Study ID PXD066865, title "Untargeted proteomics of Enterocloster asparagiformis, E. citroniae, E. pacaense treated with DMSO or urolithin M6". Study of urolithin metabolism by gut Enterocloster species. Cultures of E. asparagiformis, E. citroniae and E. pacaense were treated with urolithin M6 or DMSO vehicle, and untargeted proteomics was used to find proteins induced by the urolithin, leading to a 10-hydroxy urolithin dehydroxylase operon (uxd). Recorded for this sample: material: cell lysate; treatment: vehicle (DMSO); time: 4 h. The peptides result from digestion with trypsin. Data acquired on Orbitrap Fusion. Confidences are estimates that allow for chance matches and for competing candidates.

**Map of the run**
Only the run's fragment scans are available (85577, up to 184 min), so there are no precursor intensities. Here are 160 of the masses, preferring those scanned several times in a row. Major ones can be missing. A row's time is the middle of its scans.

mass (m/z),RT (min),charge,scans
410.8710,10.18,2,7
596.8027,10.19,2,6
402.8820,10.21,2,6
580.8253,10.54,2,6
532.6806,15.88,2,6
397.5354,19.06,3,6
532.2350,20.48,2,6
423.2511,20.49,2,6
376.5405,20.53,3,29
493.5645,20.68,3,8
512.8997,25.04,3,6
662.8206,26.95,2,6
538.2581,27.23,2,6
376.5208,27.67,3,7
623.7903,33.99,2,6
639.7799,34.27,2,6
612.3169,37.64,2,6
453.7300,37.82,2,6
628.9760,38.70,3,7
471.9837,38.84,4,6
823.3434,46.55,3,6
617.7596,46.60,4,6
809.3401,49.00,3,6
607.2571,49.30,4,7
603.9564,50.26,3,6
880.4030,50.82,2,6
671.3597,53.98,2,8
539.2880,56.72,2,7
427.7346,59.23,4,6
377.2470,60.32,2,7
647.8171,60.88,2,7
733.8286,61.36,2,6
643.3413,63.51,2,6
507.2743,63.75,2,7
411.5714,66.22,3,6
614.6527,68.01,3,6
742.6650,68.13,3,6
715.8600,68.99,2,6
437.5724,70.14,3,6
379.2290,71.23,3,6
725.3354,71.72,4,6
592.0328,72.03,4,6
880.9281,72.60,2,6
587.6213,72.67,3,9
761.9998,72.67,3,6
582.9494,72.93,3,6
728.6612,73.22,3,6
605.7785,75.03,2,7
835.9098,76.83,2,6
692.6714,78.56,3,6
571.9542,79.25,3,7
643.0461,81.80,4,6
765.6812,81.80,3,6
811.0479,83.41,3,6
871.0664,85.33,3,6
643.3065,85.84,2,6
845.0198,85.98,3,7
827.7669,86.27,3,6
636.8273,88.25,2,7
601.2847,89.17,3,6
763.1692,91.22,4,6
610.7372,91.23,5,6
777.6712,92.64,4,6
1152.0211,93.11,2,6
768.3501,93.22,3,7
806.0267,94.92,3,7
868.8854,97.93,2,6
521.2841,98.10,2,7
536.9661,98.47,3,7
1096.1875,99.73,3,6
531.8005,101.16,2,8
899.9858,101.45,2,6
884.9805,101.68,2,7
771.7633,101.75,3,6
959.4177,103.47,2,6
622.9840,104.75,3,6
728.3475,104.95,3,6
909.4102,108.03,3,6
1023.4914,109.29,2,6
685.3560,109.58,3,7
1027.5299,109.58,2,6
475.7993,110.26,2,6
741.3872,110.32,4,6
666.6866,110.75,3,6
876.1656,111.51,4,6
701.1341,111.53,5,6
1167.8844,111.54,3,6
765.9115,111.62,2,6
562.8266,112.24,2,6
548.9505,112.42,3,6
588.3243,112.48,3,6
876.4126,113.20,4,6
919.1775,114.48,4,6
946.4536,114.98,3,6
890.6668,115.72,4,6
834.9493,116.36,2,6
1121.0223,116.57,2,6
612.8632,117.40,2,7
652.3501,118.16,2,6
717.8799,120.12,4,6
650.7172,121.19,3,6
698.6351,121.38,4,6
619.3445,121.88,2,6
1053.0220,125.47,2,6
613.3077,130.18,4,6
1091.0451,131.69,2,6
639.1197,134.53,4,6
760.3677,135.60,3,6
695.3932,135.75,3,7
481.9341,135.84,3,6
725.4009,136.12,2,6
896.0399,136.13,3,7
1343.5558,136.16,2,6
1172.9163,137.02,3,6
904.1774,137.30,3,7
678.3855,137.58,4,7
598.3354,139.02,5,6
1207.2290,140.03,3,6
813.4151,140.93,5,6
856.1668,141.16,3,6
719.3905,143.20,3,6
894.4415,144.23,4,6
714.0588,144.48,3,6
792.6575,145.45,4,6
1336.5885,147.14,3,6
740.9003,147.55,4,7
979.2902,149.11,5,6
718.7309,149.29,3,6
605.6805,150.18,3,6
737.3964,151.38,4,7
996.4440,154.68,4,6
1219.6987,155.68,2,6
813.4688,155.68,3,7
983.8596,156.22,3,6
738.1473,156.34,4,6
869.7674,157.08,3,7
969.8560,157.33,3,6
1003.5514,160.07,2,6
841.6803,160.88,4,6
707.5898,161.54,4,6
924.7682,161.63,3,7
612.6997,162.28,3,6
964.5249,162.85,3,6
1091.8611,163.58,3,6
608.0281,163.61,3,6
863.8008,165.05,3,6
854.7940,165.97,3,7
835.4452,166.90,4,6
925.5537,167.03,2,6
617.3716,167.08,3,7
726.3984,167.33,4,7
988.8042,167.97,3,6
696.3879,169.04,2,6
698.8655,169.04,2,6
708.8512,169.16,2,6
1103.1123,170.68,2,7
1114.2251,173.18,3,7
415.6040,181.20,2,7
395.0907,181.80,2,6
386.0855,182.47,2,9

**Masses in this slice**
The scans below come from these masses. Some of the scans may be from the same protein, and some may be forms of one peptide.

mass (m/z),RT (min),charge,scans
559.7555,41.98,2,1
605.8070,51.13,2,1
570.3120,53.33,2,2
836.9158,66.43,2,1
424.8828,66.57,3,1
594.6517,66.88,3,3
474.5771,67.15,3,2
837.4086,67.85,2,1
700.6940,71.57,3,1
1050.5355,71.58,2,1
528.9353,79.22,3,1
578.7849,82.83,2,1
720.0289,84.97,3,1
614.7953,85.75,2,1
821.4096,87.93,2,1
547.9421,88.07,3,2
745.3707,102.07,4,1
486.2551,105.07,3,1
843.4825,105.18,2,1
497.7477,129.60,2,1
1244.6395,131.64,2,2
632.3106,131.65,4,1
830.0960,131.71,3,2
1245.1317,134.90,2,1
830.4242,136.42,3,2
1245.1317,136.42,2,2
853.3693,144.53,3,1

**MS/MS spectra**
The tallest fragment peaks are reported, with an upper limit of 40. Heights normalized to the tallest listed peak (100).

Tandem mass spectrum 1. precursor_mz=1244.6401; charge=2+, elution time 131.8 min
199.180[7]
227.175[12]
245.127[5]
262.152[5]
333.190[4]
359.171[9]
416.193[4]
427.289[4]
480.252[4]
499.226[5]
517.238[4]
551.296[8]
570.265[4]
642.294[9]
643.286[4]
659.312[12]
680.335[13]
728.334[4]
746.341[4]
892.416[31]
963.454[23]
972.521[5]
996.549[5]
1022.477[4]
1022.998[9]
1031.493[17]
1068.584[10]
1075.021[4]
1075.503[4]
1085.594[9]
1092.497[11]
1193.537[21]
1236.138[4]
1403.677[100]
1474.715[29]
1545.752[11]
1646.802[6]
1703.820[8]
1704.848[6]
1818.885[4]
Ions assigned:
- 262.152: y2
- 333.190: y3
- 480.252: y4
- 551.296: y5
- 680.335: y6
- 892.416: y8
- 963.454: y9
- 1092.497: y10
- 1193.537: y11
- 1403.677: y13
- 1474.715: y14
- 1545.752: y15
- 1646.802: y16
- 1703.820: y17
- 1031.493: y20^2
- 1075.021: y21^2
- 227.175: b2
- 427.289: b4
- 1085.594: b11
- 245.127: y2-NH3
- 1022.477: y20-H2O^2
- 1022.998: y20-NH3^2
- 996.549: b10-H2O
- 1068.584: b11-NH3
- 199.180: a2
- 1236.138: parent-NH3^2
- 359.171: int. PFN
- 416.193: int. PFNG
- 517.238: int. PFNGT
Candidate: ILLSPFNGTAAPITEAPDEAFASR, confident
From: PTS system D-glucosamine-specific IIC component (ABID13_005032, A0ABV2G502, Enterocloster citroniae)

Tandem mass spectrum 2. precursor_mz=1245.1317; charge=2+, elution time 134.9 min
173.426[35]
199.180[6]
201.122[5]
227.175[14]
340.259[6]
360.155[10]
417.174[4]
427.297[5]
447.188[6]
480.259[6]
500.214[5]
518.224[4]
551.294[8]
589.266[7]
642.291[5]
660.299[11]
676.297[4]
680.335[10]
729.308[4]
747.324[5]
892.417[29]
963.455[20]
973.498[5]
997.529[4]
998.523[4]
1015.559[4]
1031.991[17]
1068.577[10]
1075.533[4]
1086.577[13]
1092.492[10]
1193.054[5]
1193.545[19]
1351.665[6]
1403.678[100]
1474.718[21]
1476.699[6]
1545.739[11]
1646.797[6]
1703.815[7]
Against scan 1, this peptide measures about 0.98 Da heavier. Shared peaks include that scan's y9, y10, y11, y13, y14, y15, y16 and y17. Shifted by that mass, divided by the ion's charge: that scan's b11 to 1086.577, y20^2 to 1031.991.
Ions assigned:
- 480.259: y4
- 551.294: y5
- 680.335: y6
- 892.417: y8
- 963.455: y9
- 1092.492: y10
- 1193.545: y11
- 1403.678: y13
- 1474.718: y14
- 1545.739: y15
- 1646.797: y16
- 1703.815: y17
- 1031.991: y20^2
- 227.175: b2
- 340.259: b3
- 427.297: b4
- 1015.559: b10
- 1086.577: b11
- 997.529: b10-H2O
- 998.523: b10-NH3
- 1068.577: b11-H2O
- 199.180: a2
- 201.122: int. LS
- 360.155: int. PFN[+0.9840]
- 417.174: int. PFN[+0.9840]G
- 447.188: int. SPFN[+0.9840]
- 518.224: int. PFN[+0.9840]GT
Candidate: ILLSPFN[+0.9840]GTAAPITEAPDEAFASR, fairly confident
From: PTS system D-glucosamine-specific IIC component (ABID13_005032, A0ABV2G502, Enterocloster citroniae)

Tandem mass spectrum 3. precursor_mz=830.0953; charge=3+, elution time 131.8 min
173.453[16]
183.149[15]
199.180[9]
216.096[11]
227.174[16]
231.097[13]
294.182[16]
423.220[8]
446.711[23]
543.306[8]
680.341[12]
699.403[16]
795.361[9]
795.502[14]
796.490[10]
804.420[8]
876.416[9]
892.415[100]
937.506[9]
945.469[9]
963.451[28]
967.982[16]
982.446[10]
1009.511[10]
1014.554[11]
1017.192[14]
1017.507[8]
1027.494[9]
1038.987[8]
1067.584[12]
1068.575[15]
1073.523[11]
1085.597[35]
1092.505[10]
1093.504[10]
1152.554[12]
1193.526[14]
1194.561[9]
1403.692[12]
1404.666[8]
The same neutral mass as scan 1, in a different charge state and at about the same time. Shared peaks include scan 1's b2, b11, y6, y8, y9, y10, y11 and y13.
Ions assigned:
- 680.341: y6
- 795.361: y7
- 892.415: y8
- 446.711: y8^2
- 963.451: y9
- 1092.505: y10
- 1193.526: y11
- 1403.692: y13
- 227.174: b2
- 1014.554: b10
- 1085.597: b11
- 1067.584: b11-H2O
- 1068.575: b11-NH3
- 199.180: a2
- 231.097: int. TE
- 1093.504: y10+i
Candidate: ILLSPFNGTAAPITEAPDEAFASR, fairly confident
From: PTS system D-glucosamine-specific IIC component (ABID13_005032, A0ABV2G502, Enterocloster citroniae)

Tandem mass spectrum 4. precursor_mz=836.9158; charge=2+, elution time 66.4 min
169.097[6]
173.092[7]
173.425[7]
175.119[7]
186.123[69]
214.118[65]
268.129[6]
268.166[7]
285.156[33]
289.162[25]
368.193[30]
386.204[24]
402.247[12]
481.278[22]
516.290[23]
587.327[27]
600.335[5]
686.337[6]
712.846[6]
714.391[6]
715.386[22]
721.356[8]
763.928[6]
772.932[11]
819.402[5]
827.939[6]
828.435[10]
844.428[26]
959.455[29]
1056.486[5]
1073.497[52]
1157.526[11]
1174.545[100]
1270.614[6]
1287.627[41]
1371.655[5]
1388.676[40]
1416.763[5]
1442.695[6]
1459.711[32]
Ions assigned:
- 175.119: y1
- 289.162: y2
- 402.247: y3
- 516.290: y4
- 587.327: y5
- 715.386: y6
- 844.428: y7
- 959.455: y8
- 1073.497: y9
- 1174.545: y10
- 1287.627: y11
- 1388.676: y12
- 1459.711: y13
- 214.118: b2
- 285.156: b3
- 386.204: b4
- 600.335: b6
- 1270.614: y11-NH3
- 1371.655: y12-NH3
- 1442.695: y13-NH3
- 721.356: y13-H2O^2
- 268.129: b3-NH3
- 368.193: b4-H2O
- 481.278: b5-H2O
- 186.123: a2
- 173.092: int. AT
Candidate: NVATLTNDEQANINR, confident
From: L-2-amino-thiazoline-4-carboxylic acid hydrolase (WMQ36_19635, A0ABV1D9Y3, Enterocloster hominis)

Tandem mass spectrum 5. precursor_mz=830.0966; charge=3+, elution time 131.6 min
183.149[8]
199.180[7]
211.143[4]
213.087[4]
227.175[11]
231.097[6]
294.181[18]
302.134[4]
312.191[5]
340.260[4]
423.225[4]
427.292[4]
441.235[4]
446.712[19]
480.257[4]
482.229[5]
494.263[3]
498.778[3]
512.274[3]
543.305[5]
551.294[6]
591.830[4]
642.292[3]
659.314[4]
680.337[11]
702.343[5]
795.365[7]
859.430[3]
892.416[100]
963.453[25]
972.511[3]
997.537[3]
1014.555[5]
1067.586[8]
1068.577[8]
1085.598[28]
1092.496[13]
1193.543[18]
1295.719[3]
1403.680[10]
Same neutral mass as scan 1, at another charge and at about the same time. The peaks in common include scan 1's y4, y5, y6, y8, y9, y10, y11 and y13.
Ions assigned:
- 480.257: y4
- 551.294: y5
- 680.337: y6
- 795.365: y7
- 892.416: y8
- 446.712: y8^2
- 963.453: y9
- 482.229: y9^2
- 1092.496: y10
- 1193.543: y11
- 1403.680: y13
- 702.343: y13^2
- 227.175: b2
- 340.260: b3
- 427.292: b4
- 1014.555: b10
- 1085.598: b11
- 997.537: b10-NH3
- 1067.586: b11-H2O
- 1068.577: b11-NH3
- 199.180: a2
- 183.149: int. PI-CO
- 211.143: int. PI
- 213.087: int. PD
- 231.097: int. TE
- 294.181: int. PIT-H2O
- 302.134: int. TEA
- 312.191: int. PIT
- 441.235: int. PITE
- 512.274: int. PITEA
Candidate: ILLSPFNGTAAPITEAPDEAFASR, confident
From: PTS system D-glucosamine-specific IIC component (ABID13_005032, A0ABV2G502, Enterocloster citroniae)

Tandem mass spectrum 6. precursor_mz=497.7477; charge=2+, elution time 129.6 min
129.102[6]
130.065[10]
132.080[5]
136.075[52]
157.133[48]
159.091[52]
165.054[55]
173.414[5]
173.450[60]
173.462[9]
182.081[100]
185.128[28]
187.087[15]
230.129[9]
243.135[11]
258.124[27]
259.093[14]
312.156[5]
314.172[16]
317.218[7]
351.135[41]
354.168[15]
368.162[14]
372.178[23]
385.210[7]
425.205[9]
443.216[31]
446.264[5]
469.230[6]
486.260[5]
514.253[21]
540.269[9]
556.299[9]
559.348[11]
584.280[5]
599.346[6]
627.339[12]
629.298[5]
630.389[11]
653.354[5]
Ions assigned:
- 182.081: y1
- 368.162: y2
- 185.128: b2
- 314.172: b3
- 443.216: b4
- 556.299: b5
- 627.339: b6
- 425.205: b4-H2O
- 157.133: a2
- 599.346: a6
- 230.129: int. AW-CO
- 243.135: int. LE
- 258.124: int. AW
- 259.093: int. EE
- 354.168: int. LEE-H2O
- 372.178: int. LEE
- 136.075: imm(Y)
- 159.091: imm(W)
Candidate: ALEEIAWY, fairly confident
From: PTS system D-glucosamine-specific IIC component (ABID13_005032, A0ABV2G502, Enterocloster citroniae)

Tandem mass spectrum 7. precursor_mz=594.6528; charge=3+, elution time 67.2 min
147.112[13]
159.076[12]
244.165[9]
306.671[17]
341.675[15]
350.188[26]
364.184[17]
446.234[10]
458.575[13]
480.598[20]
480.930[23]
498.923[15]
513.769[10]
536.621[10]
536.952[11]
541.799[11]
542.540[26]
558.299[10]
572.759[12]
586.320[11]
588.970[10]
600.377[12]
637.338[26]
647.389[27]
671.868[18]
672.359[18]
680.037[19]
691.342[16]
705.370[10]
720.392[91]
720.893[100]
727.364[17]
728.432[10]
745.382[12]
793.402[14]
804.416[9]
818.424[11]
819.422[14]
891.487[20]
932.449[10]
Ions assigned: none
Candidate: no confident match

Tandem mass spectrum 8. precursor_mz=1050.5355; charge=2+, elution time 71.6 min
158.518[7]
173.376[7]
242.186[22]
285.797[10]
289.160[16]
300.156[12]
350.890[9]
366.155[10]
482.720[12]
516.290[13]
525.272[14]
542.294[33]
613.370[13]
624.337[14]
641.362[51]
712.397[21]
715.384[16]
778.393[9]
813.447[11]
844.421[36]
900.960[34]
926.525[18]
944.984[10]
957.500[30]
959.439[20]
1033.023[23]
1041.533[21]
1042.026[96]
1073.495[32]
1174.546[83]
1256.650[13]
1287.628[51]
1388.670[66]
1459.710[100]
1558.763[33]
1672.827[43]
Compared with scan 4, the neutral mass is about 427.24 Da heavier. The peaks in common include scan 4's y6, y7, y8, y9, y10, y11, y12 and y13. Moved by the same mass: scan 4's b2 to 641.362 (b6 here), b3 to 712.397 (b7 here), b4 to 813.447 (b8 here).
Ions assigned:
- 289.160: y2
- 516.290: y4
- 715.384: y6
- 844.421: y7
- 959.439: y8
- 1073.495: y9
- 1174.546: y10
- 1287.628: y11
- 1388.670: y12
- 1459.710: y13
- 1558.763: y14
- 1672.827: y15
- 900.960: y16^2
- 957.500: y17^2
- 300.156: b3
- 542.294: b5
- 641.362: b6
- 712.397: b7
- 813.447: b8
- 926.525: b9
- 1256.650: b12
- 525.272: b5-NH3
- 624.337: b6-NH3
- 1041.533: parent-H2O^2
- 1042.026: parent-NH3^2
- 242.186: int. IK
Candidate: GEIKNVATLTNDEQANINR, confident
From: L-2-amino-thiazoline-4-carboxylic acid hydrolase (WMQ36_19635, A0ABV1D9Y3, Enterocloster hominis)

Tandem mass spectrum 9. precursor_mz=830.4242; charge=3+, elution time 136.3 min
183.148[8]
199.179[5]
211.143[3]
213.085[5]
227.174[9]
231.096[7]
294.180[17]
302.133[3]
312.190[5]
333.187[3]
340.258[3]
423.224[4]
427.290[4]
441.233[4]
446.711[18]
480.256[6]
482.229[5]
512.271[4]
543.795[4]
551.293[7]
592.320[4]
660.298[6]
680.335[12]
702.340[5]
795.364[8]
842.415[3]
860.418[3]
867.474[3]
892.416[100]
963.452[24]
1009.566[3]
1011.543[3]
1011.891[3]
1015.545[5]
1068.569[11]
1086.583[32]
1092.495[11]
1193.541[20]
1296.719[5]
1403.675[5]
Same neutral mass as scan 2, in a different charge state. The peaks in common include that scan's y4, y5, y6, y8, y9, y10, y11 and y13.
Ions assigned:
- 333.187: y3
- 480.256: y4
- 551.293: y5
- 680.335: y6
- 795.364: y7
- 892.416: y8
- 446.711: y8^2
- 963.452: y9
- 482.229: y9^2
- 1092.495: y10
- 1193.541: y11
- 1403.675: y13
- 702.340: y13^2
- 227.174: b2
- 340.258: b3
- 427.290: b4
- 1015.545: b10
- 1086.583: b11
- 1296.719: b13
- 1068.569: b11-H2O
- 199.179: a2
- 183.148: int. PI-CO
- 211.143: int. PI
- 213.085: int. PD
- 231.096: int. TE
- 294.180: int. PIT-H2O
- 302.133: int. TEA
- 312.190: int. PIT
- 441.233: int. PITE
- 512.271: int. PITEA
Candidate: ILLSPFN[+0.9840]GTAAPITEAPDEAFASR, fairly confident
From: PTS system D-glucosamine-specific IIC component (ABID13_005032, A0ABV2G502, Enterocloster citroniae)

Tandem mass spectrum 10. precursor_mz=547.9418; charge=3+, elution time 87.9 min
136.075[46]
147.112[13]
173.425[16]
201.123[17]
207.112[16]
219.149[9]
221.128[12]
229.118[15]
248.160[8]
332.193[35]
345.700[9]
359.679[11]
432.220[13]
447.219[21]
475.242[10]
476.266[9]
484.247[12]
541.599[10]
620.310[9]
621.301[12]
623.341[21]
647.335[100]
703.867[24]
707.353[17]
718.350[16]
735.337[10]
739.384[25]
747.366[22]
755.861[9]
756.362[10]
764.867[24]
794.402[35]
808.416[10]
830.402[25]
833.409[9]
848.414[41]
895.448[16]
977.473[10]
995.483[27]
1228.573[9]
Ions assigned:
- 147.112: y1
- 332.193: y3
- 447.219: y4
- 647.335: y6
- 794.402: y7
- 895.448: y8
- 1228.573: y11
- 707.353: y13^2
- 764.867: y14^2
- 229.118: b2
- 747.366: b7
- 848.414: b8
- 995.483: b9
- 755.861: y14-H2O^2
- 830.402: b8-H2O
- 977.473: b9-H2O
- 201.123: a2
- 756.362: y14-H2O^2+i
Candidate: LDGKGFETFVTDGQK, confident
From: PTS system D-glucosamine-specific IIC component (ABID13_005032, A0ABV2G502, Enterocloster citroniae)

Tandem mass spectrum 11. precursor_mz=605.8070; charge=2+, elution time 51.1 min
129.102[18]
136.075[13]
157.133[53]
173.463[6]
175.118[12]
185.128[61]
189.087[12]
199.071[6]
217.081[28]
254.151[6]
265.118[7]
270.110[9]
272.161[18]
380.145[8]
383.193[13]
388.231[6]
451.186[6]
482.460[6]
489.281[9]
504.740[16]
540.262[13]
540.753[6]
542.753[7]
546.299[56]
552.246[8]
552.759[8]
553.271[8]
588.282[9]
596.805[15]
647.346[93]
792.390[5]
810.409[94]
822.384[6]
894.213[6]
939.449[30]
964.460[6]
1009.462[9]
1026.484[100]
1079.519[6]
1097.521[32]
Ions assigned:
- 175.118: y1
- 388.231: y3
- 489.281: y4
- 546.299: y5
- 647.346: y6
- 810.409: y7
- 939.449: y8
- 1026.484: y9
- 1097.521: y10
- 185.128: b2
- 272.161: b3
- 1009.462: y9-NH3
- 504.740: y9-H2O^2
- 1079.519: y10-H2O
- 540.262: y10-H2O^2
- 540.753: y10-NH3^2
- 254.151: b3-H2O
- 383.193: b4-H2O
- 157.133: a2
- 596.805: parent-H2O^2
- 189.087: int. SE-CO
- 199.071: int. SE-H2O
- 217.081: int. SE
- 265.118: int. YT
- 380.145: int. SEY
- 136.075: imm(Y)
Candidate: IASEYTGTNVR, confident
From: SAM-dependent methyltransferase (ABID13_005294, A0ABV2G5S4, Enterocloster citroniae)

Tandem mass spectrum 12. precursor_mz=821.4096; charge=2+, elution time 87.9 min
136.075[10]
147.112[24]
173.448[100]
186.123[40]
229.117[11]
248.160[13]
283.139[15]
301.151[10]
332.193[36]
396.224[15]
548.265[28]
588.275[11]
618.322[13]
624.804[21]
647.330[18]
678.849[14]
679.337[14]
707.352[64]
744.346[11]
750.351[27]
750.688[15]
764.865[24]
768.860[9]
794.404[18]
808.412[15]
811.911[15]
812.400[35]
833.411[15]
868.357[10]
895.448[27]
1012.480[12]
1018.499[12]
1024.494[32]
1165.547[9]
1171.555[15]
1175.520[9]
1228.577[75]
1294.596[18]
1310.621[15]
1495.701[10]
Same neutral mass as scan 10, in a different charge state and at about the same time. Recurring here: that scan's y1, y3, y6, y7, y8, y11, y13^2 and y14^2.
Ions assigned:
- 147.112: y1
- 332.193: y3
- 548.265: y5
- 647.330: y6
- 794.404: y7
- 895.448: y8
- 1024.494: y9
- 1171.555: y10
- 1228.577: y11
- 707.352: y13^2
- 764.865: y14^2
- 229.117: b2
- 618.322: b6
- 1310.621: b12
- 1495.701: b14
- 396.224: b4-H2O
- 812.400: parent-H2O^2
- 186.123: int. GK
- 301.151: int. DGK
Candidate: LDGKGFETFVTDGQK, confident
From: PTS system D-glucosamine-specific IIC component (ABID13_005032, A0ABV2G502, Enterocloster citroniae)

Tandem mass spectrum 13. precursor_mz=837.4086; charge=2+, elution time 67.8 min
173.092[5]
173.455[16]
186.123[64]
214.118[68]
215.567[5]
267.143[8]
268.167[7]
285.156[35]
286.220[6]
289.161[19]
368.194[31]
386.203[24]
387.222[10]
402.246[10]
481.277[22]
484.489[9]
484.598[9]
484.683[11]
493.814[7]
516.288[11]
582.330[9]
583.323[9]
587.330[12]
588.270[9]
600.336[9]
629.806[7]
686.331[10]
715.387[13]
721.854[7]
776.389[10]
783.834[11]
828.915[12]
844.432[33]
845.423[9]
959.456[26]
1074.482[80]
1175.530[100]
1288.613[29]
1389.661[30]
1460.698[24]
Compared with scan 4, this peptide measures about 0.99 Da heavier. Shared peaks include that scan's b6, y2, y3, y4, y5, y6, y7 and y8. Shifted by that mass: that scan's y9 to 1074.482, y10 to 1175.530, y11 to 1288.613, y12 to 1389.661, y13 to 1460.698.
Ions assigned:
- 289.161: y2
- 402.246: y3
- 516.288: y4
- 587.330: y5
- 715.387: y6
- 844.432: y7
- 959.456: y8
- 1074.482: y9
- 1175.530: y10
- 588.270: y10^2
- 1288.613: y11
- 1389.661: y12
- 1460.698: y13
- 214.118: b2
- 285.156: b3
- 386.203: b4
- 600.336: b6
- 686.331: y12-H2O^2
- 721.854: y13-H2O^2
- 267.143: b3-H2O
- 368.194: b4-H2O
- 481.277: b5-H2O
- 582.330: b6-H2O
- 186.123: a2
- 173.092: int. AT
- 387.222: int. ATLT
Candidate: NVATLTN[+0.9840]DEQANINR, confident
From: L-2-amino-thiazoline-4-carboxylic acid hydrolase (WMQ36_19635, A0ABV1D9Y3, Enterocloster hominis)

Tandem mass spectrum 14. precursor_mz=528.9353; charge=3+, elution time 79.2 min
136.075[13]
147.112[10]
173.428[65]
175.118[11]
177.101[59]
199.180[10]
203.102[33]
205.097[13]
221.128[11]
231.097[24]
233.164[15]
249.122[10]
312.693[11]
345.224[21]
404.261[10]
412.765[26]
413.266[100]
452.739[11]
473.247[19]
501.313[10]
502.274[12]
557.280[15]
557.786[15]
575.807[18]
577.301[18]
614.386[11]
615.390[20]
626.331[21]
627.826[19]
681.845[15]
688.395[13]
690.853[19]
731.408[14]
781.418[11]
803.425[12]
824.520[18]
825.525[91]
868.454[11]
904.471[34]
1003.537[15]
Ions assigned:
- 147.112: y1
- 688.395: y6
- 803.425: y7
- 904.471: y8
- 452.739: y8^2
- 1003.537: y9
- 502.274: y9^2
- 575.807: y10^2
- 626.331: y11^2
- 690.853: y12^2
- 205.097: b2
- 681.845: y12-H2O^2
- 177.101: a2
Candidate: GFETFVTDGQKVEK, confident
From: PTS system D-glucosamine-specific IIC component (ABID13_005032, A0ABV2G502, Enterocloster citroniae)

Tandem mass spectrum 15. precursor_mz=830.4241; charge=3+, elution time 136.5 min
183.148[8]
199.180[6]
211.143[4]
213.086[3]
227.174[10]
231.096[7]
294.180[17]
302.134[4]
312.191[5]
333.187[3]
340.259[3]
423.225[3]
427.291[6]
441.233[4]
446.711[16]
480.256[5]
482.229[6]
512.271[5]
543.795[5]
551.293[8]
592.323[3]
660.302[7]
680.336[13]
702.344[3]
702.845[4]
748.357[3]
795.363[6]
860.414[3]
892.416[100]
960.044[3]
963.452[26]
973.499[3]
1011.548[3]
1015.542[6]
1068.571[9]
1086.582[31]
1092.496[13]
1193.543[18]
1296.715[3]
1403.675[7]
The same precursor as scan 9 and at about the same time. Recurring here: scan 9's y8, y8^2, y9, y9^2, y10, y11, y13 and y13^2.
Ions assigned:
- 333.187: y3
- 480.256: y4
- 551.293: y5
- 680.336: y6
- 795.363: y7
- 892.416: y8
- 446.711: y8^2
- 963.452: y9
- 482.229: y9^2
- 1092.496: y10
- 1193.543: y11
- 1403.675: y13
- 702.344: y13^2
- 227.174: b2
- 340.259: b3
- 427.291: b4
- 1015.542: b10
- 1086.582: b11
- 1296.715: b13
- 1068.571: b11-H2O
- 199.180: a2
- 183.148: int. PI-CO
- 211.143: int. PI
- 213.086: int. PD
- 231.096: int. TE
- 294.180: int. PIT-H2O
- 302.134: int. TEA
- 312.191: int. PIT
- 441.233: int. PITE
- 512.271: int. PITEA
- 702.845: y13^2+i
Candidate: ILLSPFN[+0.9840]GTAAPITEAPDEAFASR, fairly confident
From: PTS system D-glucosamine-specific IIC component (ABID13_005032, A0ABV2G502, Enterocloster citroniae)

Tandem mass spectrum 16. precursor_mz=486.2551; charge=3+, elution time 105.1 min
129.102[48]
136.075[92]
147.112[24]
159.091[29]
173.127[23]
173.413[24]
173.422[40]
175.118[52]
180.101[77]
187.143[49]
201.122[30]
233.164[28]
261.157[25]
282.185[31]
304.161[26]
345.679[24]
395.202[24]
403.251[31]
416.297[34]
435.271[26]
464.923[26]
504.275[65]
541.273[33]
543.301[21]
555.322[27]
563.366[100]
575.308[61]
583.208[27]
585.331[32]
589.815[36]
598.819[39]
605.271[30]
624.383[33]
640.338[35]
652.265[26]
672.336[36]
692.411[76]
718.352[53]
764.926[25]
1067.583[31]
Ions assigned:
- 147.112: y1
- 416.297: y3
- 563.366: y4
- 282.185: y4^2
- 692.411: y5
- 403.251: y6^2
- 1067.583: y8
- 598.819: y9^2
- 672.336: y10^2
- 652.265: b5
- 129.102: y1-H2O
- 589.815: y9-H2O^2
- 640.338: y10-CH4SO^2
- 464.923: parent-CH4SO^3
Candidate: LM[+15.9949]EFDLEFIRK, confident
From: PTS system D-glucosamine-specific IIC component (ABID13_005032, A0ABV2G502, Enterocloster citroniae)

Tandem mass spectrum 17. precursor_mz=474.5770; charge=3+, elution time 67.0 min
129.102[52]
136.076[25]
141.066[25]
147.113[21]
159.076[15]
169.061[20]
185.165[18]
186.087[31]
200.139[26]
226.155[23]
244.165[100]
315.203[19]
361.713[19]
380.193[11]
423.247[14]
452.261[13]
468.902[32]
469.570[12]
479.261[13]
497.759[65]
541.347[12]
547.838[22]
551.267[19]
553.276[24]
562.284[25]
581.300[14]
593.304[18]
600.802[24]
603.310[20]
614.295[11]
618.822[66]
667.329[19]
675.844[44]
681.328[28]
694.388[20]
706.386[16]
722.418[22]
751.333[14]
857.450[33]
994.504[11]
Ions assigned:
- 147.113: y1
- 244.165: y2
- 315.203: y3
- 452.261: y4
- 581.300: y5
- 694.388: y6
- 857.450: y7
- 994.504: y8
- 497.759: y8^2
- 562.284: y9^2
- 618.822: y10^2
- 675.844: y11^2
- 186.087: b2
- 129.102: y1-H2O
- 226.155: y2-H2O
- 553.276: y9-H2O^2
- 667.329: y11-NH3^2
- 169.061: b2-NH3
- 468.902: parent-NH3^3
- 380.193: int. LEH
- 136.076: imm(Y)
Candidate: ANLEHYLEHAPK, confident
From: PTS system D-glucosamine-specific IIC component (ABID13_005032, A0ABV2G502, Enterocloster citroniae)

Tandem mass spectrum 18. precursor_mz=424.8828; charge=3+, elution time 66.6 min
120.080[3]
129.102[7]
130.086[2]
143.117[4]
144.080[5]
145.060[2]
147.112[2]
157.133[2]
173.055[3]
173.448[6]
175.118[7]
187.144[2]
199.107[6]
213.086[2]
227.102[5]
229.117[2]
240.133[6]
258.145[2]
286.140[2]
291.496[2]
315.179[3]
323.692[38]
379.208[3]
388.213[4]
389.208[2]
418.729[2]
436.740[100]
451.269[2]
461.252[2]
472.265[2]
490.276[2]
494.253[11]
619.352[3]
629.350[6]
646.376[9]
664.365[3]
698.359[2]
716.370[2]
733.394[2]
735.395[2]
Ions assigned:
- 175.118: y1
- 646.376: y5
- 323.692: y5^2
- 388.213: y6^2
- 436.740: y7^2
- 494.253: y8^2
- 173.055: b2
- 286.140: b3
- 629.350: y5-NH3
- 315.179: y5-NH3^2
- 379.208: y6-H2O^2
- 145.060: a2
- 258.145: a3
- 199.107: int. PE-CO
- 213.086: int. N[+0.9840]P
- 227.102: int. PE
- 229.117: int. IN[+0.9840]
- 472.265: int. PAFR
- 698.359: int. PEPAFR
- 120.080: imm(F)
Candidate: DGIN[+0.9840]PEPAFRR, confident
From: L-2-amino-thiazoline-4-carboxylic acid hydrolase (WMQ36_19635, A0ABV1D9Y3, Enterocloster hominis)

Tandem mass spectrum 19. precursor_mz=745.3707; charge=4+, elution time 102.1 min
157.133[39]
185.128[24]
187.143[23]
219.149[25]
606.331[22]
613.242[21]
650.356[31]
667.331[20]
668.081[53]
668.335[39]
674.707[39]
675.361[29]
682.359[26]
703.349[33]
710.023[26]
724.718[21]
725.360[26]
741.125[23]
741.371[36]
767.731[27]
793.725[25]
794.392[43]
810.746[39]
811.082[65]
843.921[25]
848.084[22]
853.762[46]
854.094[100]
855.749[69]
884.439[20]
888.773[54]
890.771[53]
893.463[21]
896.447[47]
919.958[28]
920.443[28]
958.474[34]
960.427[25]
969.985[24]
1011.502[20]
Ions assigned: none
Candidate: no reliable match

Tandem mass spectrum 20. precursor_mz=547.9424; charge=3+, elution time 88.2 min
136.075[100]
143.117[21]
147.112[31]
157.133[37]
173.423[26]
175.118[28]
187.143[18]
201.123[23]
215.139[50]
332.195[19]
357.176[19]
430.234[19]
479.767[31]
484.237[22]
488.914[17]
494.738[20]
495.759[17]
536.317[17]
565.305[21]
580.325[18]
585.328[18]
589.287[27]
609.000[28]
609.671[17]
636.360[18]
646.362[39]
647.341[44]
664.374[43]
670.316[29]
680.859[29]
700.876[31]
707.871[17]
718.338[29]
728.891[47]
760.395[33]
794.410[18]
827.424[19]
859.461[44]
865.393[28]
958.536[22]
The same neutral mass as scan 12, in a different charge state and at about the same time. Shared peaks include scan 12's y1, y3, y6 and y7.
Ions assigned:
- 147.112: y1
- 332.195: y3
- 647.341: y6
- 794.410: y7
- 589.287: b11-H2O^2
- 201.123: a2
Candidate: LDGKGFETFVTDGQK, fairly confident
From: PTS system D-glucosamine-specific IIC component (ABID13_005032, A0ABV2G502, Enterocloster citroniae)

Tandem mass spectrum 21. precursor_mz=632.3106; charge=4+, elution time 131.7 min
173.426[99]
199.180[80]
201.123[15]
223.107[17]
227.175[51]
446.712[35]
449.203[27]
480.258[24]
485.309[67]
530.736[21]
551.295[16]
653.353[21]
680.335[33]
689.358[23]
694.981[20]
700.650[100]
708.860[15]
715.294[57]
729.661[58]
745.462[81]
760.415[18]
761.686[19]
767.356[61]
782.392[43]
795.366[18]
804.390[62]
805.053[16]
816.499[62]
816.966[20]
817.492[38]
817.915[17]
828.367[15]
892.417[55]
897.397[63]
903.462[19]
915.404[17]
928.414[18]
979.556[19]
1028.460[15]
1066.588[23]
Ions assigned:
- 480.258: y4
- 551.295: y5
- 680.335: y6
- 795.366: y7
- 892.417: y8
- 446.712: y8^2
- 928.414: y18^2
- 227.175: b2
- 199.180: a2
Candidate: ILLSPFNGTAAPITEAPDEAFASR with a calcium ion in place of two protons (+37.947 Da) (unlocalised), tentative
From: PTS system D-glucosamine-specific IIC component (ABID13_005032, A0ABV2G502, Enterocloster citroniae), if the peptide is right

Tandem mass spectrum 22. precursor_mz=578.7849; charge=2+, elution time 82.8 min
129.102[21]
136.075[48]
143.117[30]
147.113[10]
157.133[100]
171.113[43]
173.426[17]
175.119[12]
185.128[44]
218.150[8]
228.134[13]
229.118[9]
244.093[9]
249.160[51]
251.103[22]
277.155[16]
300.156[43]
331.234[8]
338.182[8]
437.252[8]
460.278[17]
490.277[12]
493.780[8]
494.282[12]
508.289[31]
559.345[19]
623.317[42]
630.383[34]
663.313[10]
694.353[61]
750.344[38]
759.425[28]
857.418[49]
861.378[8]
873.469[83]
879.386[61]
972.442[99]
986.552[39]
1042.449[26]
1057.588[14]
Ions assigned:
- 175.119: y1
- 338.182: y2
- 437.252: y3
- 508.289: y4
- 623.317: y5
- 694.353: y6
- 857.418: y7
- 972.442: y8
- 185.128: b2
- 300.156: b3
- 490.277: y4-H2O
- 157.133: a2
- 143.117: int. AV-CO
- 171.113: int. AV
- 229.118: int. LD
- 136.075: imm(Y)
Candidate: ALDYADAVYR, confident
From: Bifunctional 4-hydroxy-2-oxoglutarate aldolase/2-dehydro-3-deoxy-phosphogluconate aldolase (WMQ36_04795, A0ABV1D1M0, Enterocloster hominis)

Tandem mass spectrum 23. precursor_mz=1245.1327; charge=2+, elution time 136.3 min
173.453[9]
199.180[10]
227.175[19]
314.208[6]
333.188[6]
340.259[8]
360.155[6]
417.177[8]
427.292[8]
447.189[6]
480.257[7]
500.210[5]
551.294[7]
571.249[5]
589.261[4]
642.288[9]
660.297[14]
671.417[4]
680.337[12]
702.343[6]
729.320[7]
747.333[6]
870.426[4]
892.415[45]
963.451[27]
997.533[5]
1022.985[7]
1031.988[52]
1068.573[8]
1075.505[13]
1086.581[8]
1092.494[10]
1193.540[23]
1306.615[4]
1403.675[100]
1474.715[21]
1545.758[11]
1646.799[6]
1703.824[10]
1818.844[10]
The same neutral mass as scan 9, in a different charge state and at about the same time. Recurring here: scan 9's y5, y6, y8, y9, y10, y11, y13 and y13^2.
Ions assigned:
- 333.188: y3
- 480.257: y4
- 551.294: y5
- 680.337: y6
- 892.415: y8
- 963.451: y9
- 1092.494: y10
- 1193.540: y11
- 1306.615: y12
- 1403.675: y13
- 702.343: y13^2
- 1474.715: y14
- 1545.758: y15
- 1646.799: y16
- 1703.824: y17
- 1818.844: y18
- 1031.988: y20^2
- 1075.505: y21^2
- 227.175: b2
- 340.259: b3
- 427.292: b4
- 671.417: b6
- 1086.581: b11
- 1022.985: y20-H2O^2
- 997.533: b10-H2O
- 1068.573: b11-H2O
- 199.180: a2
- 314.208: int. LLS
- 360.155: int. PFN[+0.9840]
- 417.177: int. PFN[+0.9840]G
- 447.189: int. SPFN[+0.9840]
- 589.261: int. PFN[+0.9840]GTA
Candidate: ILLSPFN[+0.9840]GTAAPITEAPDEAFASR, confident
From: PTS system D-glucosamine-specific IIC component (ABID13_005032, A0ABV2G502, Enterocloster citroniae)

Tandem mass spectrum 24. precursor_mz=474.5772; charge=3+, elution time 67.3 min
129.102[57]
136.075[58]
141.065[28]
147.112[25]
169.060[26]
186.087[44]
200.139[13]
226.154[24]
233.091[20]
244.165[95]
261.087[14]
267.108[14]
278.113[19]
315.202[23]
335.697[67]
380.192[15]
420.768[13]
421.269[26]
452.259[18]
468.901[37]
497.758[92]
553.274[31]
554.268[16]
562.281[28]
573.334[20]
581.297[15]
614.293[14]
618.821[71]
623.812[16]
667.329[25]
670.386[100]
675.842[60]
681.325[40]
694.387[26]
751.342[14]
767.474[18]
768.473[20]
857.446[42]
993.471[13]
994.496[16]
Same precursor as scan 17 and at about the same time. The peaks in common include that scan's y4, y5, y6, y7, y8^2, y9^2, y10^2 and y11^2.
Ions assigned:
- 147.112: y1
- 244.165: y2
- 315.202: y3
- 452.259: y4
- 581.297: y5
- 694.387: y6
- 857.446: y7
- 497.758: y8^2
- 562.281: y9^2
- 618.821: y10^2
- 675.842: y11^2
- 186.087: b2
- 554.268: b9^2
- 129.102: y1-H2O
- 226.154: y2-H2O
- 553.274: y9-H2O^2
- 667.329: y11-NH3^2
- 169.060: b2-NH3
- 468.901: parent-NH3^3
- 267.108: int. EH
- 380.192: int. LEH
- 136.075: imm(Y)
Candidate: ANLEHYLEHAPK, confident
From: PTS system D-glucosamine-specific IIC component (ABID13_005032, A0ABV2G502, Enterocloster citroniae)

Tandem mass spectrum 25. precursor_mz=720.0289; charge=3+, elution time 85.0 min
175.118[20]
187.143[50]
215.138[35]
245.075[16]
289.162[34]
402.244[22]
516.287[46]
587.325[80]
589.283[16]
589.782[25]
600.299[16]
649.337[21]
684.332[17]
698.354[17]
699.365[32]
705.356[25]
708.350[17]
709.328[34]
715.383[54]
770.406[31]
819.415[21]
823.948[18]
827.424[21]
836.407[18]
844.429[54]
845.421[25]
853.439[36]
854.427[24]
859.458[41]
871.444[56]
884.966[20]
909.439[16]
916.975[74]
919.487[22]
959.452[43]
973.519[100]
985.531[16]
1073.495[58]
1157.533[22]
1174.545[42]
Ions assigned:
- 175.118: y1
- 289.162: y2
- 402.244: y3
- 516.287: y4
- 587.325: y5
- 715.383: y6
- 844.429: y7
- 959.452: y8
- 1073.495: y9
- 1174.545: y10
- 600.299: b5
- 699.365: b6
- 770.406: b7
- 871.444: b8
- 698.354: y6-NH3
- 853.439: b8-H2O
- 854.427: b8-NH3
- 187.143: int. TL-CO
- 215.138: int. TL
- 245.075: int. DE
Candidate: GEIK[+58.0055]NVATLTNDEQANINR, tentative
From: L-2-amino-thiazoline-4-carboxylic acid hydrolase (WMQ36_19635, A0ABV1D9Y3, Enterocloster hominis), if the peptide is right

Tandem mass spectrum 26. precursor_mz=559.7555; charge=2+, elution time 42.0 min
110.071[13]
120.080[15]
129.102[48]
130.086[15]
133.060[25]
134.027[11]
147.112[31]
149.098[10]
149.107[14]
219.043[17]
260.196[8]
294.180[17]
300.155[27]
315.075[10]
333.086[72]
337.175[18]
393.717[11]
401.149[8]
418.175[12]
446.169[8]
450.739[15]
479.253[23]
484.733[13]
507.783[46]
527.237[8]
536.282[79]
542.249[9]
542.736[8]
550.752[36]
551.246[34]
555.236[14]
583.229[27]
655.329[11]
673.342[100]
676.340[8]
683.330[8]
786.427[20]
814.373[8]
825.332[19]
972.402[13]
Ions assigned:
- 147.112: y1
- 294.180: y2
- 479.253: y4
- 536.282: y5
- 673.342: y6
- 337.175: y6^2
- 786.427: y7
- 393.717: y7^2
- 450.739: y8^2
- 219.043: b2
- 333.086: b3
- 446.169: b4
- 583.229: b5
- 825.332: b8
- 972.402: b9
- 129.102: y1-H2O
- 130.086: y1-NH3
- 315.075: b3-H2O
- 134.027: a1
- 418.175: a4
- 555.236: a5
- 550.752: parent-H2O^2
- 551.246: parent-NH3^2
- 110.071: imm(H)
- 120.080: imm(F)
Candidate: C[+58.0055]GNIHGANFK, fairly confident
From: L-2-amino-thiazoline-4-carboxylic acid hydrolase (WMQ36_19635, A0ABV1D9Y3, Enterocloster hominis)

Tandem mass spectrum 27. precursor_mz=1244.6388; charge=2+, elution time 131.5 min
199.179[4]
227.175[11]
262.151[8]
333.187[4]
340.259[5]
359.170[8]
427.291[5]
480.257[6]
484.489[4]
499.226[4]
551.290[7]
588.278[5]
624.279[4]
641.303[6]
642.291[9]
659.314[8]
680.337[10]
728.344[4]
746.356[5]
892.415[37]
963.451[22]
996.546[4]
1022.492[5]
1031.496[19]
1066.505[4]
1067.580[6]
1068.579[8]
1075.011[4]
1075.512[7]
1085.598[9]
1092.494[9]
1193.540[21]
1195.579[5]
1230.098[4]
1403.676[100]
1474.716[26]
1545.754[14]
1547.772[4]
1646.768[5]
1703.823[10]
The same neutral mass as scan 3, in a different charge state and at about the same time. Shared peaks include scan 3's b2, b11, y6, y8, y9, y10, y11 and y13.
Ions assigned:
- 262.151: y2
- 333.187: y3
- 480.257: y4
- 551.290: y5
- 680.337: y6
- 892.415: y8
- 963.451: y9
- 1092.494: y10
- 1193.540: y11
- 1403.676: y13
- 1474.716: y14
- 1545.754: y15
- 1703.823: y17
- 1031.496: y20^2
- 1075.011: y21^2
- 227.175: b2
- 340.259: b3
- 427.291: b4
- 1085.598: b11
- 1022.492: y20-H2O^2
- 1066.505: y21-NH3^2
- 996.546: b10-H2O
- 1067.580: b11-H2O
- 1068.579: b11-NH3
- 199.179: a2
- 359.170: int. PFN
- 588.278: int. PFNGTA
- 1075.512: y21^2+i
Candidate: ILLSPFNGTAAPITEAPDEAFASR, confident
From: PTS system D-glucosamine-specific IIC component (ABID13_005032, A0ABV2G502, Enterocloster citroniae)

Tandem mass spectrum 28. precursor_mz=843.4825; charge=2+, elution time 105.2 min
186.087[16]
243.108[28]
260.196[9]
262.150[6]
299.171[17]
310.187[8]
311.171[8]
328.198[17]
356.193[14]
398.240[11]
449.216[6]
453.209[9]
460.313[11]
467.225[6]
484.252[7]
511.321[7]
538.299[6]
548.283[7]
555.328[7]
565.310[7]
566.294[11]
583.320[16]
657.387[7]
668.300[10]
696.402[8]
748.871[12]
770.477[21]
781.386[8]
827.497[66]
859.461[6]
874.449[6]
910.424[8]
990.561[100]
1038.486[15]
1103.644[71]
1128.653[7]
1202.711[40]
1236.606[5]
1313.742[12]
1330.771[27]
Ions assigned:
- 260.196: y2
- 460.313: y4
- 770.477: y7
- 827.497: y8
- 990.561: y9
- 1103.644: y10
- 1202.711: y11
- 1330.771: y12
- 186.087: b2
- 243.108: b3
- 356.193: b4
- 484.252: b5
- 583.320: b6
- 696.402: b7
- 859.461: b8
- 1313.742: y12-NH3
- 467.225: b5-NH3
- 565.310: b6-H2O
- 566.294: b6-NH3
- 328.198: a4
- 555.328: a6
- 299.171: int. QGI
- 311.171: int. PNV
- 398.240: int. GIQV
Candidate: GQGIQVIYGPNVTVIK, confident
From: PTS system D-glucosamine-specific IIC component (ABID13_005032, A0ABV2G502, Enterocloster citroniae)

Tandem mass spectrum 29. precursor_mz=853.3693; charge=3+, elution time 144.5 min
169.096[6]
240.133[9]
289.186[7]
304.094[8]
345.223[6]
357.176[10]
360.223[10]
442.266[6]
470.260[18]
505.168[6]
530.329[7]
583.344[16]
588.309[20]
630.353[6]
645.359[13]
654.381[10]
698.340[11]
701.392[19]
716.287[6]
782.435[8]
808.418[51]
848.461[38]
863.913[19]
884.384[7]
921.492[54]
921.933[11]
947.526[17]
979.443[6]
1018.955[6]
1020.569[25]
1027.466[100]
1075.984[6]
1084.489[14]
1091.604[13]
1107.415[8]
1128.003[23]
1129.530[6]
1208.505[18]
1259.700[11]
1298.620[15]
Ions assigned:
- 345.223: y3
- 588.309: y5
- 701.392: y6
- 848.461: y7
- 947.526: y8
- 863.913: y14^2
- 1027.466: y17^2
- 1084.489: y18^2
- 1128.003: y19^2
- 1208.505: y20^2
- 304.094: b3
- 505.168: b5
- 1018.955: y17-NH3^2
- 1075.984: y18-NH3^2
Candidate: AAC[+58.0055]SNPDDC[+58.0055]RDFAEVFLNELGR, fairly confident
From: L-2-amino-thiazoline-4-carboxylic acid hydrolase (WMQ36_19635, A0ABV1D9Y3, Enterocloster hominis)
Another precursor seems to contribute: AGVEIIAQQEGSDPAAVIYDAVAAAK [z=3] - y3 289.186, b4 357.176, y4 360.223, b5 470.260, y6 530.329, b6 583.344, y7 645.359, b7 654.381, b8 782.435, y8 808.418, y10 1020.569, y11 1091.604, y13 1259.700, b13 1298.620

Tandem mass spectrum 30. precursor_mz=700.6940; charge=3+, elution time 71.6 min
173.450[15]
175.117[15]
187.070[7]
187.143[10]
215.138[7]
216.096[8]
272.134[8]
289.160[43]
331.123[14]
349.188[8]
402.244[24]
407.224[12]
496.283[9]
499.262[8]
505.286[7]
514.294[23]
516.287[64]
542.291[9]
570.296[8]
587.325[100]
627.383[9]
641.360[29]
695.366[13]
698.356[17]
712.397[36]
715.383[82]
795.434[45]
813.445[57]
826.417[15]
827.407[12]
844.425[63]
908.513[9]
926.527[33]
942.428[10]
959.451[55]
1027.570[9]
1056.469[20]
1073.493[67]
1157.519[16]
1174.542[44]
The same neutral mass as scan 8, in a different charge state and at about the same time. Shared peaks include that scan's b9, y2, y4, y6, y7, y8, y9 and y10.
Ions assigned:
- 175.117: y1
- 289.160: y2
- 402.244: y3
- 516.287: y4
- 587.325: y5
- 715.383: y6
- 844.425: y7
- 959.451: y8
- 1073.493: y9
- 1174.542: y10
- 187.070: b2
- 542.291: b5
- 641.360: b6
- 712.397: b7
- 813.445: b8
- 407.224: b8^2
- 926.527: b9
- 1027.570: b10
- 514.294: b10^2
- 272.134: y2-NH3
- 499.262: y4-NH3
- 570.296: y5-NH3
- 698.356: y6-NH3
- 826.417: y7-H2O
- 942.428: y8-NH3
- 1056.469: y9-NH3
- 1157.519: y10-NH3
- 695.366: b7-NH3
- 795.434: b8-H2O
- 908.513: b9-H2O
- 505.286: b10-H2O^2
- 187.143: int. TL-CO
- 215.138: int. TL
- 216.096: int. TN
- 331.123: int. TND
Candidate: GEIKNVATLTNDEQANINR, confident
From: L-2-amino-thiazoline-4-carboxylic acid hydrolase (WMQ36_19635, A0ABV1D9Y3, Enterocloster hominis)

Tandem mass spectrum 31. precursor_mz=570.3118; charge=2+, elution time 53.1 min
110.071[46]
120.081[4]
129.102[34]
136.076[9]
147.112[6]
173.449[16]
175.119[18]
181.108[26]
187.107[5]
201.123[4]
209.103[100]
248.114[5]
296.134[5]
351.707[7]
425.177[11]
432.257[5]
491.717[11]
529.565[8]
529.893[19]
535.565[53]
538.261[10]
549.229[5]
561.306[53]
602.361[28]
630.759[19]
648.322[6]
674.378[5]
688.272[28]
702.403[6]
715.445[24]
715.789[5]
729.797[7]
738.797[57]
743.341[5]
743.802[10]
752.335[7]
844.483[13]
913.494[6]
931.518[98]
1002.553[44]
Ions assigned:
- 175.119: y1
- 432.257: y4
- 602.361: y6
- 715.445: y7
- 844.483: y8
- 931.518: y9
- 1002.553: y10
- 209.103: b2
- 296.134: b3
- 425.177: b4
- 538.261: b5
- 181.108: a2
- 561.306: parent-H2O^2
- 201.123: int. IS
- 110.071: imm(H)
Candidate: HASEIGISAVR, confident
From: 4-hydroxy-tetrahydrodipicolinate reductase (dapB, A0ABV1DAP6, Enterocloster hominis)

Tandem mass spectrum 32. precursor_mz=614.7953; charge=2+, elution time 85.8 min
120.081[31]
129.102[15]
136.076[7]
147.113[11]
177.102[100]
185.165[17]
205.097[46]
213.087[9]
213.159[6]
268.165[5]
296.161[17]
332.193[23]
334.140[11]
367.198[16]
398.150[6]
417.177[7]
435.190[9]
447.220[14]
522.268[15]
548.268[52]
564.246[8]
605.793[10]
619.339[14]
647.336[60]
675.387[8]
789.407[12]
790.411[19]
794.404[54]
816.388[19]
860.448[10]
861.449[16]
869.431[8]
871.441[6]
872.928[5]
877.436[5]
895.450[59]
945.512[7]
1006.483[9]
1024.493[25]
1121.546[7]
Compared with scan 14, this peptide measures about 356.21 Da lighter. Recurring here: that scan's b2 and y1. Moved by the same mass: that scan's y6 to 332.193 (y3 here), y7 to 447.220 (y4 here), y8 to 548.268 (y5 here), y9 to 647.336 (y6 here).
Ions assigned:
- 147.113: y1
- 332.193: y3
- 447.220: y4
- 548.268: y5
- 647.336: y6
- 794.404: y7
- 895.450: y8
- 1024.493: y9
- 205.097: b2
- 334.140: b3
- 435.190: b4
- 129.102: y1-H2O
- 877.436: y8-H2O
- 1006.483: y9-H2O
- 417.177: b4-H2O
- 564.246: b5-H2O
- 177.102: a2
- 605.793: parent-H2O^2
- 120.081: imm(F)
Candidate: GFETFVTDGQK, confident
From: PTS system D-glucosamine-specific IIC component (ABID13_005032, A0ABV2G502, Enterocloster citroniae)

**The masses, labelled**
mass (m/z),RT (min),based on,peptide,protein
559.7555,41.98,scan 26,C[+58.0055]GNIHGANFK,L-2-amino-thiazoline-4-carboxylic acid hydrolase (A0ABV1D9Y3)
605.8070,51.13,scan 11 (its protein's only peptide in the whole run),IASEYTGTNVR,SAM-dependent methyltransferase (A0ABV2G5S4) (rests on one peptide)
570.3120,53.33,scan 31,HASEIGISAVR,dapB
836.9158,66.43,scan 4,NVATLTNDEQANINR,L-2-amino-thiazoline-4-carboxylic acid hydrolase (A0ABV1D9Y3)
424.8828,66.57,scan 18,DGIN[+0.9840]PEPAFRR,L-2-amino-thiazoline-4-carboxylic acid hydrolase (A0ABV1D9Y3)
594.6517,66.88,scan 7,unlabelled,-
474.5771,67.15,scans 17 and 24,ANLEHYLEHAPK,PTS system D-glucosamine-specific IIC component (A0ABV2G502)
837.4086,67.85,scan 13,NVATLTN[+0.9840]DEQANINR,L-2-amino-thiazoline-4-carboxylic acid hydrolase (A0ABV1D9Y3)
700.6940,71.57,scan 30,GEIKNVATLTNDEQANINR,L-2-amino-thiazoline-4-carboxylic acid hydrolase (A0ABV1D9Y3)
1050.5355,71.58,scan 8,GEIKNVATLTNDEQANINR,L-2-amino-thiazoline-4-carboxylic acid hydrolase (A0ABV1D9Y3)
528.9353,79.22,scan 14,GFETFVTDGQKVEK,PTS system D-glucosamine-specific IIC component (A0ABV2G502)
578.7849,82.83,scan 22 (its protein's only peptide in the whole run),ALDYADAVYR,Bifunctional 4-hydroxy-2-oxoglutarate aldolase/2-dehydro-3-deoxy-phosphogluconate aldolase (A0ABV1D1M0) (rests on one peptide)
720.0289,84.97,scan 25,GEIK[+58.0055]NVATLTNDEQANINR (only a guess),"L-2-amino-thiazoline-4-carboxylic acid hydrolase (A0ABV1D9Y3), if the peptide is right"
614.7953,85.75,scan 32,GFETFVTDGQK,PTS system D-glucosamine-specific IIC component (A0ABV2G502)
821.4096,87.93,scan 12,LDGKGFETFVTDGQK,PTS system D-glucosamine-specific IIC component (A0ABV2G502)
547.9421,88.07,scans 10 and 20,LDGKGFETFVTDGQK,PTS system D-glucosamine-specific IIC component (A0ABV2G502)
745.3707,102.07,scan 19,unlabelled,-
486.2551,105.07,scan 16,LM[+15.9949]EFDLEFIRK,PTS system D-glucosamine-specific IIC component (A0ABV2G502)
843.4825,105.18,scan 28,GQGIQVIYGPNVTVIK,PTS system D-glucosamine-specific IIC component (A0ABV2G502)
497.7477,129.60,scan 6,ALEEIAWY,PTS system D-glucosamine-specific IIC component (A0ABV2G502)
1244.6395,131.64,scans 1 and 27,ILLSPFNGTAAPITEAPDEAFASR,PTS system D-glucosamine-specific IIC component (A0ABV2G502)
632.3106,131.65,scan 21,"ILLSPFNGTAAPITEAPDEAFASR and a calcium ion in place of two protons (+37.947 Da), position not fixed by the fragments (only a guess)","PTS system D-glucosamine-specific IIC component (A0ABV2G502), if the peptide is right"
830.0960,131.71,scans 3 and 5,ILLSPFNGTAAPITEAPDEAFASR,PTS system D-glucosamine-specific IIC component (A0ABV2G502)
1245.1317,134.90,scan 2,ILLSPFN[+0.9840]GTAAPITEAPDEAFASR,PTS system D-glucosamine-specific IIC component (A0ABV2G502)
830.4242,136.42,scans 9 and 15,ILLSPFN[+0.9840]GTAAPITEAPDEAFASR,PTS system D-glucosamine-specific IIC component (A0ABV2G502)
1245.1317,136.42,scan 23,ILLSPFN[+0.9840]GTAAPITEAPDEAFASR,PTS system D-glucosamine-specific IIC component (A0ABV2G502)
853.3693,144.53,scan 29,AAC[+58.0055]SNPDDC[+58.0055]RDFAEVFLNELGR,L-2-amino-thiazoline-4-carboxylic acid hydrolase (A0ABV1D9Y3)

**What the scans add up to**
- Scans 1, 2, 3, 5, 6, 9, 10, 12, 14, 15, 16, 17, 20, 23, 24, 27, 28 and 32: 8 peptides of PTS system D-glucosamine-specific IIC component (ABID13_005032, A0ABV2G502, Enterocloster citroniae). These scans cover residues 517-544, 592-615, 669-686, 690-700 and 730-737 of its 737 residues. Scan 21 may belong here too.
- Scans 4, 8, 13, 18, 26, 29 and 30: 5 peptides of L-2-amino-thiazoline-4-carboxylic acid hydrolase (WMQ36_19635, A0ABV1D9Y3, Enterocloster hominis). These scans cover residues 2-20, 40-50 and 55-86 of its 165 residues. Scan 25 may belong here too.